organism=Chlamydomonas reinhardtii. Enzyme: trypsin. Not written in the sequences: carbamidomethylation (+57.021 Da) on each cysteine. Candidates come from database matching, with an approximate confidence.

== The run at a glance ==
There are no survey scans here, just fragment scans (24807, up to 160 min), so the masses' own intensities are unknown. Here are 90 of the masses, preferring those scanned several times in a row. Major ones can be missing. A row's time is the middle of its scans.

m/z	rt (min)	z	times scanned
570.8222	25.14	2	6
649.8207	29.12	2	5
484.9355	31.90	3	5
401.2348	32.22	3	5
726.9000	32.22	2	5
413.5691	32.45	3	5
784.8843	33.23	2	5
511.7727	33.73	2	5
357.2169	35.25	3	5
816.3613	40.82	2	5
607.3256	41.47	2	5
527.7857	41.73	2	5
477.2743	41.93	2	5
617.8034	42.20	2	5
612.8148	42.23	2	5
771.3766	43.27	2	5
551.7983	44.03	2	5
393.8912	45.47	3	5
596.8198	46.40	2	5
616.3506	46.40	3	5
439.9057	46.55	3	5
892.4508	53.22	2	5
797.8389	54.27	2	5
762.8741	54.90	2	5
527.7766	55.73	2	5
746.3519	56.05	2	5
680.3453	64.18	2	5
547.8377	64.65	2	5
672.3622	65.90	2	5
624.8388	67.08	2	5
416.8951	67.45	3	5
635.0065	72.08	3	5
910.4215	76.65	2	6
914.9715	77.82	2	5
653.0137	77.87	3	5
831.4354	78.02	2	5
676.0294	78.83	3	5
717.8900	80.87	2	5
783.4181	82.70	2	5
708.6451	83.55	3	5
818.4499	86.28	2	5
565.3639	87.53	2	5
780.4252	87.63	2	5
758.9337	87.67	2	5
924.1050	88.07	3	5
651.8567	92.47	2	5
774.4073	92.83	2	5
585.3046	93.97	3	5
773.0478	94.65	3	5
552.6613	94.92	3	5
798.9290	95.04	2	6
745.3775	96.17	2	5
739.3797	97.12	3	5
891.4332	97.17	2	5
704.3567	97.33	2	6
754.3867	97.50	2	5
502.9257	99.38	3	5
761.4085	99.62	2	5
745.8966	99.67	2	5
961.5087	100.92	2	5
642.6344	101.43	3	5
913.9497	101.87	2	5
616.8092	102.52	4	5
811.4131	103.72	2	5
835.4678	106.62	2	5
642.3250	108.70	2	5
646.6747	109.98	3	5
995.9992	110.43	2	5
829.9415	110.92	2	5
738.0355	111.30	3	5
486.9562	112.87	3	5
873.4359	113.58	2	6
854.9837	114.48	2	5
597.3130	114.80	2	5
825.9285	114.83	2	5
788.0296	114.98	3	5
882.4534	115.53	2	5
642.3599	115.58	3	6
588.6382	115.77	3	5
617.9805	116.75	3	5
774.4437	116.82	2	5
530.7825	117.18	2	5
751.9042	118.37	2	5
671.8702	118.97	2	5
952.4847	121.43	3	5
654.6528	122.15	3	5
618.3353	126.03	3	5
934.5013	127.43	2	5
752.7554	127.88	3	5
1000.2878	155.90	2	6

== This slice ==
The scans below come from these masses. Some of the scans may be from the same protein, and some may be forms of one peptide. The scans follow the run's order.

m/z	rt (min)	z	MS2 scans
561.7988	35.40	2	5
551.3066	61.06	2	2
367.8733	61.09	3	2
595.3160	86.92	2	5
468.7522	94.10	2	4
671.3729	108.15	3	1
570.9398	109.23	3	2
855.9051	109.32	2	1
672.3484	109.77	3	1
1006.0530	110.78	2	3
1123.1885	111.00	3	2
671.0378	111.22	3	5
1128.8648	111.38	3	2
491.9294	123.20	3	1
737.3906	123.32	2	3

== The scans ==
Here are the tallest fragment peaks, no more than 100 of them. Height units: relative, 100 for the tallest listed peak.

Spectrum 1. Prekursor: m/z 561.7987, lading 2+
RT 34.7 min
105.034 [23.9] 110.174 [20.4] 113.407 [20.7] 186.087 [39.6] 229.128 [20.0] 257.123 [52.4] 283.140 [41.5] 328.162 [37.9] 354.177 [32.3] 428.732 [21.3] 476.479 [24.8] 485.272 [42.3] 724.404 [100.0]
Marked peaks:
485.272,y5
724.404,y8 +PAA
186.087,b3 +GGA
257.123,b4 +A
328.162,b5 +A
229.128,a4
Putative IDs:
* GGAAAAPAAPSGPK - good, 90%
Source protein: Uncharacterized protein (CHLRE_02g091450v5, A0A2K3E198)

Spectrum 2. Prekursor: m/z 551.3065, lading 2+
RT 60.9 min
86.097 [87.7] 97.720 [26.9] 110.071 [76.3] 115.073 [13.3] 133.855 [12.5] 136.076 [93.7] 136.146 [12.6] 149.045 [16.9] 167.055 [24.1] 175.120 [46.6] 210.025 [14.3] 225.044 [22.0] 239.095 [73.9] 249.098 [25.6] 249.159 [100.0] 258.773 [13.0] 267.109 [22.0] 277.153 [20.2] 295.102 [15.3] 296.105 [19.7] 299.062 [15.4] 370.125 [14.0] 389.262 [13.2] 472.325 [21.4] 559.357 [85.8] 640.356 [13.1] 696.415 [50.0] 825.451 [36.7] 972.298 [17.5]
Marked peaks:
175.120,y1 +R
472.325,y4 +LLA
559.357,y5 +S
696.415,y6 +H
825.451,y7 +E
277.153,b2 +LY
249.159,a2
249.098,internal-EH-H2O
267.109,internal-EH
86.097,imm L/I
110.071,imm H
136.076,imm Y
Putative IDs:
* LYEHSLLAR - firm, 99%
Source protein: Uncharacterized protein (CHLRE_02g091450v5, A0A2K3E198)

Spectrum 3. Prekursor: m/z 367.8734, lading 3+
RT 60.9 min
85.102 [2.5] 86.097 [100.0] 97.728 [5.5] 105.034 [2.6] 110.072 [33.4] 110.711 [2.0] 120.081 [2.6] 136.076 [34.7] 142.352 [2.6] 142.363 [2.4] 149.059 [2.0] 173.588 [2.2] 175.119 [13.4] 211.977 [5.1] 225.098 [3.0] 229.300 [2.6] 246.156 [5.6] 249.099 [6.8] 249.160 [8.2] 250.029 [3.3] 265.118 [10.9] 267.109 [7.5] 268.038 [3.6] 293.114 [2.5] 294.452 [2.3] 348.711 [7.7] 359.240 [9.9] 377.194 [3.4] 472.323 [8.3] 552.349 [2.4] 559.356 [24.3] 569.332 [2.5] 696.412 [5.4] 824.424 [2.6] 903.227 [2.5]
Same neutral mass as scan 2, at another charge and at about the same time. Recurring here: scan 2's y1, y4, y5 and y6.
Marked peaks:
175.119,y1 +R
246.156,y2 +A
359.240,y3 +L
472.323,y4 +L
559.356,y5 +S
696.412,y6 +H
348.711,y6++
249.160,a2
225.098,internal-HS
249.099,internal-EH-H2O
265.118,internal-YE-CO
267.109,internal-EH
293.114,internal-YE
86.097,imm L/I
110.072,imm H
136.076,imm Y
Putative IDs:
* LYEHSLLAR - firm, 99%
Source protein: Uncharacterized protein (CHLRE_02g091450v5, A0A2K3E198)

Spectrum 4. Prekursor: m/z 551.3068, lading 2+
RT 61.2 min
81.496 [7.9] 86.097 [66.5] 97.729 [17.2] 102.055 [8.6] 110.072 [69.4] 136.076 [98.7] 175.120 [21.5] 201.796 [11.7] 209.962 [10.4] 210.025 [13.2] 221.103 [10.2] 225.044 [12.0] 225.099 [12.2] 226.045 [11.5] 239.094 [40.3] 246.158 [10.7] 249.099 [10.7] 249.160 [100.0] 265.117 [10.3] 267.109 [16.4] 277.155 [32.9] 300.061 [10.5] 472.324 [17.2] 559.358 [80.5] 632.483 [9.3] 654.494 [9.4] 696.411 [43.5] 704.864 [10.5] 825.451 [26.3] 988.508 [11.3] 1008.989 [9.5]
The same precursor as scan 2 and at about the same time. Shared peaks include that scan's b2, y1, y4, y5, y6 and y7.
Marked peaks:
175.120,y1 +R
246.158,y2 +A
472.324,y4 +LL
559.358,y5 +S
696.411,y6 +H
825.451,y7 +E
988.508,y8 +Y
277.155,b2 +LY
249.160,a2
225.099,internal-HS
249.099,internal-EH-H2O
267.109,internal-EH
86.097,imm L/I
102.055,imm E
110.072,imm H
136.076,imm Y
Putative IDs:
* LYEHSLLAR - firm, 99%
Source protein: Uncharacterized protein (CHLRE_02g091450v5, A0A2K3E198)

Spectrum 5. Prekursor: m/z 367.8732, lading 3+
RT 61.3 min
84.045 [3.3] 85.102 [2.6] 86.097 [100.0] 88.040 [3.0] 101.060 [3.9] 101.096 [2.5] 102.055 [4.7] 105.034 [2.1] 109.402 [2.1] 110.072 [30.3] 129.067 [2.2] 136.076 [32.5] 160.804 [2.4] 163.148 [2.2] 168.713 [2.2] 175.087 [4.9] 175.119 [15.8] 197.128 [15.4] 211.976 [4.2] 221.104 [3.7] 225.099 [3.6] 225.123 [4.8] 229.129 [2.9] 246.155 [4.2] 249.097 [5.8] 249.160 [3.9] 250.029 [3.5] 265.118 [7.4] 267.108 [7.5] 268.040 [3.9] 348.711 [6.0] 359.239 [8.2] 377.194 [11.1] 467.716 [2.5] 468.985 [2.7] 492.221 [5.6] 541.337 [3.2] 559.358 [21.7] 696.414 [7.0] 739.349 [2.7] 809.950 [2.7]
Same precursor as scan 3 and at about the same time. The peaks in common include that scan's y1, y2, y3, y5, y6 and y6++.
Marked peaks:
175.119,y1 +R
246.155,y2 +A
359.239,y3 +L
559.358,y5 +SL
696.414,y6 +H
348.711,y6++
229.129,y2-NH3
249.160,a2
225.099,internal-HS
249.097,internal-EH-H2O
267.108,internal-EH
84.045,imm E-H2O
86.097,imm L/I
102.055,imm E
110.072,imm H
136.076,imm Y
Putative IDs:
* LYEHSLLAR - firm, 99%
Source protein: Uncharacterized protein (CHLRE_02g091450v5, A0A2K3E198)

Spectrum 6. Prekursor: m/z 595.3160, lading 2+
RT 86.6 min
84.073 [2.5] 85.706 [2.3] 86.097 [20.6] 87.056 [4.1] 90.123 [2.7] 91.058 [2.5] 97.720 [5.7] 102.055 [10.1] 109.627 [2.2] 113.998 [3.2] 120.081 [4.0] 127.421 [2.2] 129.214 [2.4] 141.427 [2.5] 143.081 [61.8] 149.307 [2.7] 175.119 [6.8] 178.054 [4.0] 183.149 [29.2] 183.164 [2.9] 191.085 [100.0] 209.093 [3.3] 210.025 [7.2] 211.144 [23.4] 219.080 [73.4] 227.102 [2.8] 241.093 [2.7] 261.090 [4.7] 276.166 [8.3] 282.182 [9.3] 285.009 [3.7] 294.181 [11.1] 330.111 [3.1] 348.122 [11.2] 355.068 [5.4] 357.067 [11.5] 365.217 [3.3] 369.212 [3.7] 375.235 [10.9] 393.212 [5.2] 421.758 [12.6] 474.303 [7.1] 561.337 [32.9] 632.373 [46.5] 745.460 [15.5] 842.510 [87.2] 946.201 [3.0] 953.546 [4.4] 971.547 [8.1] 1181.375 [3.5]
Marked peaks:
175.119,y1 +R
276.166,y2 +T
375.235,y3 +V
474.303,y4 +V
561.337,y5 +S
632.373,y6 +A
745.460,y7 +L
842.510,y8 +P
421.758,y8++
971.547,y9 +E
219.080,b2 +SM
348.122,b3 +E
953.546,y9-H2O
330.111,b3-H2O
191.085,a2
183.149,internal-PL-CO
209.093,internal-EP-H2O
211.144,internal-PL
227.102,internal-EP
261.090,internal-ME
282.182,internal-PLA
369.212,internal-PLAS
86.097,imm L/I
102.055,imm E
Putative IDs:
* SMEPLASVVTR - firm, 99%
Source protein: Uncharacterized protein (CHLRE_02g091450v5, A0A2K3E198)

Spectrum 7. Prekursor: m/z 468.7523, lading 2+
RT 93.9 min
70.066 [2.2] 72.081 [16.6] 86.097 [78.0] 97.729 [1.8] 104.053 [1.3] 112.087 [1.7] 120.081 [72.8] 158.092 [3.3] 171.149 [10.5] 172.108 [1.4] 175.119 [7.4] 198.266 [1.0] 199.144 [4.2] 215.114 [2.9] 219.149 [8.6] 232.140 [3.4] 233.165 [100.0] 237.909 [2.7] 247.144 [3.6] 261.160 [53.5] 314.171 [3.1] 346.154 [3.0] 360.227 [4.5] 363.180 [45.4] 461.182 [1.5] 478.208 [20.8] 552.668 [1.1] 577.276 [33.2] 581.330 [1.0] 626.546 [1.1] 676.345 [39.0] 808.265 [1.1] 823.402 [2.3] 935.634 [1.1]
Marked peaks:
175.119,y1 +R
232.140,y2 +G
363.180,y3 +M
478.208,y4 +D
577.276,y5 +V
676.345,y6 +V
261.160,b2 +LF
360.227,b3 +V
158.092,y1-NH3
215.114,y2-NH3
346.154,y3-NH3
461.182,y4-NH3
233.165,a2
171.149,internal-VV-CO
199.144,internal-VV
219.149,internal-FV-CO
247.144,internal-FV
314.171,internal-VVD
72.081,imm V
86.097,imm L/I
104.053,imm M
112.087,imm R-NH3
120.081,imm F
Putative IDs:
* LFVVDMGR - firm, 99%
Source protein: Uncharacterized protein (CHLRE_02g091450v5, A0A2K3E198)

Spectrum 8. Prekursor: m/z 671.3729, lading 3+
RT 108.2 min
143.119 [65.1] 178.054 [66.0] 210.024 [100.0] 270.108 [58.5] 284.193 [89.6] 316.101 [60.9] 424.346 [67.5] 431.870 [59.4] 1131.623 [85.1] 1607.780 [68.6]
Marked peaks:
1131.623,y12
284.193,b3 +GLL
143.119,a2
270.108,internal-PGD
Putative IDs:
* GLLEPGDVVGPAAGGAAYLRK selected as M+1 - tentative, 60%
Source protein: Uncharacterized protein (CHLRE_02g091450v5, A0A2K3E198), if the peptide is right

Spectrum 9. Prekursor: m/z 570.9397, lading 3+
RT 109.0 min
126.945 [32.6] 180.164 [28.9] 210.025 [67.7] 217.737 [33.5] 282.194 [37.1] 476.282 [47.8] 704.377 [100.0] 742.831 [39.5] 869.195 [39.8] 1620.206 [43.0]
Marked peaks:
476.282,y4
704.377,y6 +PM
Putative IDs:
* MVCAMEATLPMTVTR - tentative, 60%
Source protein: Uncharacterized protein (CHLRE_02g091450v5, A0A2K3E198), if the peptide is right

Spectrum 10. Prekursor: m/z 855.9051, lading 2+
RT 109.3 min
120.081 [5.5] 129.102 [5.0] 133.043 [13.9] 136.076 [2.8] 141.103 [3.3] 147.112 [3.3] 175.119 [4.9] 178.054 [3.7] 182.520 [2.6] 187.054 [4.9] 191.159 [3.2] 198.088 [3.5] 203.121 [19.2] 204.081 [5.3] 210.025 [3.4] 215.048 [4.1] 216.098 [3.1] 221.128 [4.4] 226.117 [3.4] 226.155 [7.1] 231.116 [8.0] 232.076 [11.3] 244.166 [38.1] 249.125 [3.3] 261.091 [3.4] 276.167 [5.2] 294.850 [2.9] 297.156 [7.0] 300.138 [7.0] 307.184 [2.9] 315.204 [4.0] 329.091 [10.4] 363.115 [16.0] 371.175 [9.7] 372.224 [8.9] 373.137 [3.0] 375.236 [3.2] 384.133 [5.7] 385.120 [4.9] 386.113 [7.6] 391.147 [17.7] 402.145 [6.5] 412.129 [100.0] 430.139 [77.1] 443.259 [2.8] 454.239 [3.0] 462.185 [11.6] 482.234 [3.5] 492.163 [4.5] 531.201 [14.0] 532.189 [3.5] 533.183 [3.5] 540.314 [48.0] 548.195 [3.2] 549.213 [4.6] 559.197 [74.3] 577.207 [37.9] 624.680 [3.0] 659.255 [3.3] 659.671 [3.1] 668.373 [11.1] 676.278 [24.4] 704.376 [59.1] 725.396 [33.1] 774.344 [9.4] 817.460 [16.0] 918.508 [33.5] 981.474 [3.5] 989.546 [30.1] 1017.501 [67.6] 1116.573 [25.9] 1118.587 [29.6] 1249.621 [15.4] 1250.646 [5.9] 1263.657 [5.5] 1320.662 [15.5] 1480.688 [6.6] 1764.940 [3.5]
Marked peaks:
175.119,y1 +R
276.167,y2 +T
375.236,y3 +V
704.376,y6 +PMT
817.460,y7 +L
918.508,y8 +T
989.546,y9 +A
1118.587,y10 +E
1249.621,y11 +M
1320.662,y12 +A
1480.688,y13 +C
231.116,b2 +MV
391.147,b3 +C
462.185,b4 +A
373.137,b3-H2O
203.121,a2
363.115,internal-CAM
133.043,imm C(cam)
Putative IDs:
* MVCAMEATLPMTVTR - firm, 99%
Source protein: Uncharacterized protein (CHLRE_02g091450v5, A0A2K3E198)

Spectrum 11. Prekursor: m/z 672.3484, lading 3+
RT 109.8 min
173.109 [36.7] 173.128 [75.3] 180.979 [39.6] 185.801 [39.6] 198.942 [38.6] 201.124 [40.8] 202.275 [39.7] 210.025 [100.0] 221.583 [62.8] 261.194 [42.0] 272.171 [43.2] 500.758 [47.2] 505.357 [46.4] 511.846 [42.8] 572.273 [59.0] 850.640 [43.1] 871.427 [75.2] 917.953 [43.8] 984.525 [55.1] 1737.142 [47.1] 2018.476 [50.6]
Marked peaks:
272.171,y2 +PR
572.273,y5 +GEN
871.427,y8 +DAL
984.525,y9 +L
201.124,b2 +SL
173.128,a2
Putative IDs:
* SLLHESNLHLDALGENPR - good, 90%
Source protein: Uncharacterized protein (CHLRE_02g091450v5, A0A2K3E198)

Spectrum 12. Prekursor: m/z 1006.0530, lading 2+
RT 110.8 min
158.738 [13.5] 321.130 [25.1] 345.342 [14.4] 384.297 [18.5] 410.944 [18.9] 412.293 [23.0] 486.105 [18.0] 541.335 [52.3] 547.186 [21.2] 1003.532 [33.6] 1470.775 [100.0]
Marked peaks:
1003.532,y11
1470.775,y16
412.293,b4
541.335,b5 +E
384.297,a4
Putative IDs:
* KGLLEPGDVVGPAAGGAAYLR - tentative, 60%
Source protein: Uncharacterized protein (CHLRE_02g091450v5, A0A2K3E198), if the peptide is right

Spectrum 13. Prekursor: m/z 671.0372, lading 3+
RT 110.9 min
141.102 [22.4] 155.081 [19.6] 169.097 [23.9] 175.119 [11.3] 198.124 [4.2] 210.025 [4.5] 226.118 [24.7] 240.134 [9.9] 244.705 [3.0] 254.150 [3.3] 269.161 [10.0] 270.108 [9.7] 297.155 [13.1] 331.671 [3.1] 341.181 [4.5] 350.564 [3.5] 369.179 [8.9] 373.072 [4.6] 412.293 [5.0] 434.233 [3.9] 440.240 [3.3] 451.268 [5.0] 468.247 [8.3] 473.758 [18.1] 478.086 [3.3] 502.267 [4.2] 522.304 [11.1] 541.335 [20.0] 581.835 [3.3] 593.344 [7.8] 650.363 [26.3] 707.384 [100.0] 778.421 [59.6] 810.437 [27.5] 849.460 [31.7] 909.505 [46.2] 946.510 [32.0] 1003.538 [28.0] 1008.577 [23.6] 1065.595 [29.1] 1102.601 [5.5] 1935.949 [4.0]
Marked peaks:
175.119,y1 +R
451.268,y3 +YL
522.304,y4 +A
593.344,y5 +A
650.363,y6 +G
707.384,y7 +G
778.421,y8 +A
849.460,y9 +A
946.510,y10 +P
473.758,y10++
1003.538,y11 +G
502.267,y11++
1102.601,y12 +V
412.293,b4
541.335,b5 +E
810.437,b8 +PGD
909.505,b9 +V
1008.577,b10 +V
1065.595,b11 +G
169.097,b2-NH3
141.102,b3-H2O++
155.081,internal-PG
226.118,internal-GPA
240.134,internal-PAA
254.150,internal-VGP
270.108,internal-PGD
297.155,internal-GPAA
369.179,internal-PGDV
468.247,internal-PGDVV
Putative IDs:
* KGLLEPGDVVGPAAGGAAYLR - firm, 99%
Source protein: Uncharacterized protein (CHLRE_02g091450v5, A0A2K3E198)

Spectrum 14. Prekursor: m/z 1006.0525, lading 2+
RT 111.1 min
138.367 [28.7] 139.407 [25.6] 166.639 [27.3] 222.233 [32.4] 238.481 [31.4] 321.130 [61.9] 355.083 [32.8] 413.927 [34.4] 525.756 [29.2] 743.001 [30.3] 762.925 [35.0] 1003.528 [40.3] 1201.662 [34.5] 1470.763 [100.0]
Marked peaks:
1003.528,y11
1201.662,y13 +VV
1470.763,y16 +PGD
Putative IDs:
* KGLLEPGDVVGPAAGGAAYLR - tentative, 60%
Source protein: Uncharacterized protein (CHLRE_02g091450v5, A0A2K3E198), if the peptide is right

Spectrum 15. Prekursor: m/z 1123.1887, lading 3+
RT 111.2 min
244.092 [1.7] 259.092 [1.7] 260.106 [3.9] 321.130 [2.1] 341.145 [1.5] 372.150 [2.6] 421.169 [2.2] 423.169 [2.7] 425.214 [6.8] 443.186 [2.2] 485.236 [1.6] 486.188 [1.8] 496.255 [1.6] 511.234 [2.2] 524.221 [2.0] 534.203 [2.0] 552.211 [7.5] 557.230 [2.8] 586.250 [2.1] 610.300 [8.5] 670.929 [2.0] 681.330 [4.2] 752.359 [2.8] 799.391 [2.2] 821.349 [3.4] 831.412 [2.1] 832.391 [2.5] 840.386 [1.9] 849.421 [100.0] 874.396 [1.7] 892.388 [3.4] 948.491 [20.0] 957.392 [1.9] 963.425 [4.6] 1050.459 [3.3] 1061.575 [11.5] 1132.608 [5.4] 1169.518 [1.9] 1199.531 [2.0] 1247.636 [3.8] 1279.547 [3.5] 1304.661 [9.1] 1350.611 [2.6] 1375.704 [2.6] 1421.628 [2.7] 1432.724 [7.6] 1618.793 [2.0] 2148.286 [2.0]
Marked peaks:
425.214,y3 +SYR
496.255,y4 +A
610.300,y6 +GG
681.330,y7 +A
752.359,y8 +A
849.421,y9 +P
948.491,y10 +V
1061.575,y11 +L
1132.608,y12 +A
1247.636,y13 +D
1304.661,y14 +G
1375.704,y15 +A
1432.724,y16 +G
260.106,b3 +MGA
423.169,b4 +Y
552.211,b5 +E
821.349,b8 +PAT
892.388,b9 +A
963.425,b10 +A
1050.459,b11 +S
1279.547,b14 +TGA
1350.611,b15 +A
1421.628,b16 +A
831.412,y9-H2O
832.391,y9-NH3
534.203,b5-H2O
524.221,a5
244.092,internal-AGD
259.092,internal-EE
421.169,internal-GAYE
Putative IDs:
* MGAYEPATAASTGAAAEEAGGAGAGDALVPAAGGASYR - firm, 99%
Source protein: Uncharacterized protein (CHLRE_02g091450v5, A0A2K3E198)

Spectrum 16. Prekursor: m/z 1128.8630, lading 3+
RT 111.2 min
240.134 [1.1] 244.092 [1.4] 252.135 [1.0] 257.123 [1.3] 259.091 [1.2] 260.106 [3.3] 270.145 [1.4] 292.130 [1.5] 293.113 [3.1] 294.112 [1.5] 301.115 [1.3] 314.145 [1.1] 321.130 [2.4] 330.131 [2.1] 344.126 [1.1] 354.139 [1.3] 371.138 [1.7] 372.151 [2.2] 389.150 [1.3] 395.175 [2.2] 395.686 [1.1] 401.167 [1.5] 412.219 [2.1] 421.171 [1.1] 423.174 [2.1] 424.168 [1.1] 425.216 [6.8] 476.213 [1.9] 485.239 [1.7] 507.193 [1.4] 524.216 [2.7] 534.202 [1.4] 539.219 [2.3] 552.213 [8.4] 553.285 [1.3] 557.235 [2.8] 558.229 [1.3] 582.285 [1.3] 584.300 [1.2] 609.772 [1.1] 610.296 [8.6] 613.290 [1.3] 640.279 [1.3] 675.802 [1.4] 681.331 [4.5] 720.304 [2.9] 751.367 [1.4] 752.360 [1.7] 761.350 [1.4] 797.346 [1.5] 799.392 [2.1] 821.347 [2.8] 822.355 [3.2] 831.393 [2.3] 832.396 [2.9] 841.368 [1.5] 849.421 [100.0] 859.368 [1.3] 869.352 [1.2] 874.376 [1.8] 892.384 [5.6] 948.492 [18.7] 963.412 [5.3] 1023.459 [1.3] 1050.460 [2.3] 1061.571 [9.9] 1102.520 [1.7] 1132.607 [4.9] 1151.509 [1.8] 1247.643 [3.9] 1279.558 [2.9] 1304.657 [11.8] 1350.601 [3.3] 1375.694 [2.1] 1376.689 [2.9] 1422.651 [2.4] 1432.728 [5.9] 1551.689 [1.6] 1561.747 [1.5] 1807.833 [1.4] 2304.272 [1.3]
Marked peaks:
425.216,y3 +SYR
610.296,y6 +GGA
681.331,y7 +A
752.360,y8 +A
849.421,y9 +P
948.492,y10 +V
1061.571,y11 +L
1132.607,y12 +A
1247.643,y13 +D
1304.657,y14 +G
1375.694,y15 +A
1432.728,y16 +G
260.106,b3 +MGA
423.174,b4 +Y
552.213,b5 +E
832.396,y9-NH3
534.202,b5-H2O
395.175,a4
524.216,a5
240.134,internal-PAA
244.092,internal-AGD
257.123,internal-AGGA
259.091,internal-EE
292.130,internal-GAY
293.113,internal-YE
301.115,internal-GAGD
330.131,internal-AEE
401.167,internal-AAEE
421.171,internal-GAYE
1376.689,y15 M+1
Putative IDs:
* MGAYEP[+15.9949]ATAASTGAAAEEAGGAGAGDALVPAAGGASYR selected as M+1 - good, 90%
Source protein: Uncharacterized protein (CHLRE_02g091450v5, A0A2K3E198)

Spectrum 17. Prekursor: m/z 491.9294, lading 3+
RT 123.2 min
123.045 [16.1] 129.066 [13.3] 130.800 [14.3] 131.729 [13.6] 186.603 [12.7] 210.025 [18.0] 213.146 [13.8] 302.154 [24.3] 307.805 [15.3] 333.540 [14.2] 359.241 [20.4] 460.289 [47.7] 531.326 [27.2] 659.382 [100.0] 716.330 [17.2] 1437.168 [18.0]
Marked peaks:
359.241,y3 +AIR
460.289,y4 +T
531.326,y5 +A
659.382,y7 +GA
302.154,b3 +MGL
716.330,b7
129.066,internal-GA
Putative IDs:
* MGLAEDVVGAATAIR - good, 90%
Source protein: Uncharacterized protein (CHLRE_02g091450v5, A0A2K3E198)

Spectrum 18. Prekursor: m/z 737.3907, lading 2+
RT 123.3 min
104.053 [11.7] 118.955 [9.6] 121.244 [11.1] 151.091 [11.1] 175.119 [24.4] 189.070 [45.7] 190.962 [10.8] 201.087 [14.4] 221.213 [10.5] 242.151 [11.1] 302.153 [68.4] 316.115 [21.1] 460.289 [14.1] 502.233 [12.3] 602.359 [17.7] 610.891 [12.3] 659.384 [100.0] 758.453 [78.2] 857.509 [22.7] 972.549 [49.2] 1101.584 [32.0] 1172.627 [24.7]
Same neutral mass as scan 17, at another charge and at about the same time. The peaks in common include scan 17's b3, y4 and y7.
Marked peaks:
175.119,y1 +R
460.289,y4 +TAI
602.359,y6 +AA
659.384,y7 +G
758.453,y8 +V
972.549,y10 +DV
1101.584,y11 +E
1172.627,y12 +A
189.070,b2 +MG
302.153,b3 +L
502.233,b5 +AE
201.087,internal-AE
242.151,internal-GLA
316.115,internal-AED
104.053,imm M
Putative IDs:
* MGLAEDVVGAATAIR - firm, 99%
Source protein: Uncharacterized protein (CHLRE_02g091450v5, A0A2K3E198)

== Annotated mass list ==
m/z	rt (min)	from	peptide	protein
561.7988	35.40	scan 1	GGAAAAPAAPSGPK	Uncharacterized protein (A0A2K3E198)
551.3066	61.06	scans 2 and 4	LYEHSLLAR	Uncharacterized protein (A0A2K3E198)
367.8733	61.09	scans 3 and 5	LYEHSLLAR	Uncharacterized protein (A0A2K3E198)
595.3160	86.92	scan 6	SMEPLASVVTR	Uncharacterized protein (A0A2K3E198)
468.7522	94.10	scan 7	LFVVDMGR	Uncharacterized protein (A0A2K3E198)
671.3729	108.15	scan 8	GLLEPGDVVGPAAGGAAYLRK selected as M+1 (uncertain)	Uncharacterized protein (A0A2K3E198), if the peptide is right
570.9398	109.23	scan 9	MVCAMEATLPMTVTR (uncertain)	Uncharacterized protein (A0A2K3E198), if the peptide is right
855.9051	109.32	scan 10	MVCAMEATLPMTVTR	Uncharacterized protein (A0A2K3E198)
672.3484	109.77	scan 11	SLLHESNLHLDALGENPR	Uncharacterized protein (A0A2K3E198)
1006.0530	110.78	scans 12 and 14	KGLLEPGDVVGPAAGGAAYLR (uncertain)	Uncharacterized protein (A0A2K3E198), if the peptide is right
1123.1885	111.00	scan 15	MGAYEPATAASTGAAAEEAGGAGAGDALVPAAGGASYR	Uncharacterized protein (A0A2K3E198)
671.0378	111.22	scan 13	KGLLEPGDVVGPAAGGAAYLR	Uncharacterized protein (A0A2K3E198)
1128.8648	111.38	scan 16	MGAYEP[+15.9949]ATAASTGAAAEEAGGAGAGDALVPAAGGASYR selected as M+1	Uncharacterized protein (A0A2K3E198)
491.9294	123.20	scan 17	MGLAEDVVGAATAIR	Uncharacterized protein (A0A2K3E198)
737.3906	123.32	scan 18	MGLAEDVVGAATAIR	Uncharacterized protein (A0A2K3E198)

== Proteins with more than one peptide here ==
- Scans 1, 2, 3, 4, 5, 6, 7, 10, 11, 13, 15, 16, 17 and 18: 9 peptides of Uncharacterized protein (CHLRE_02g091450v5, A0A2K3E198). These scans cover residues 142-155, 199-206, 216-253, 262-279, 315-323, 331-360, 376-396 and 402-412 of its 415 residues. Scans 8, 9, 12 and 14 may belong here too.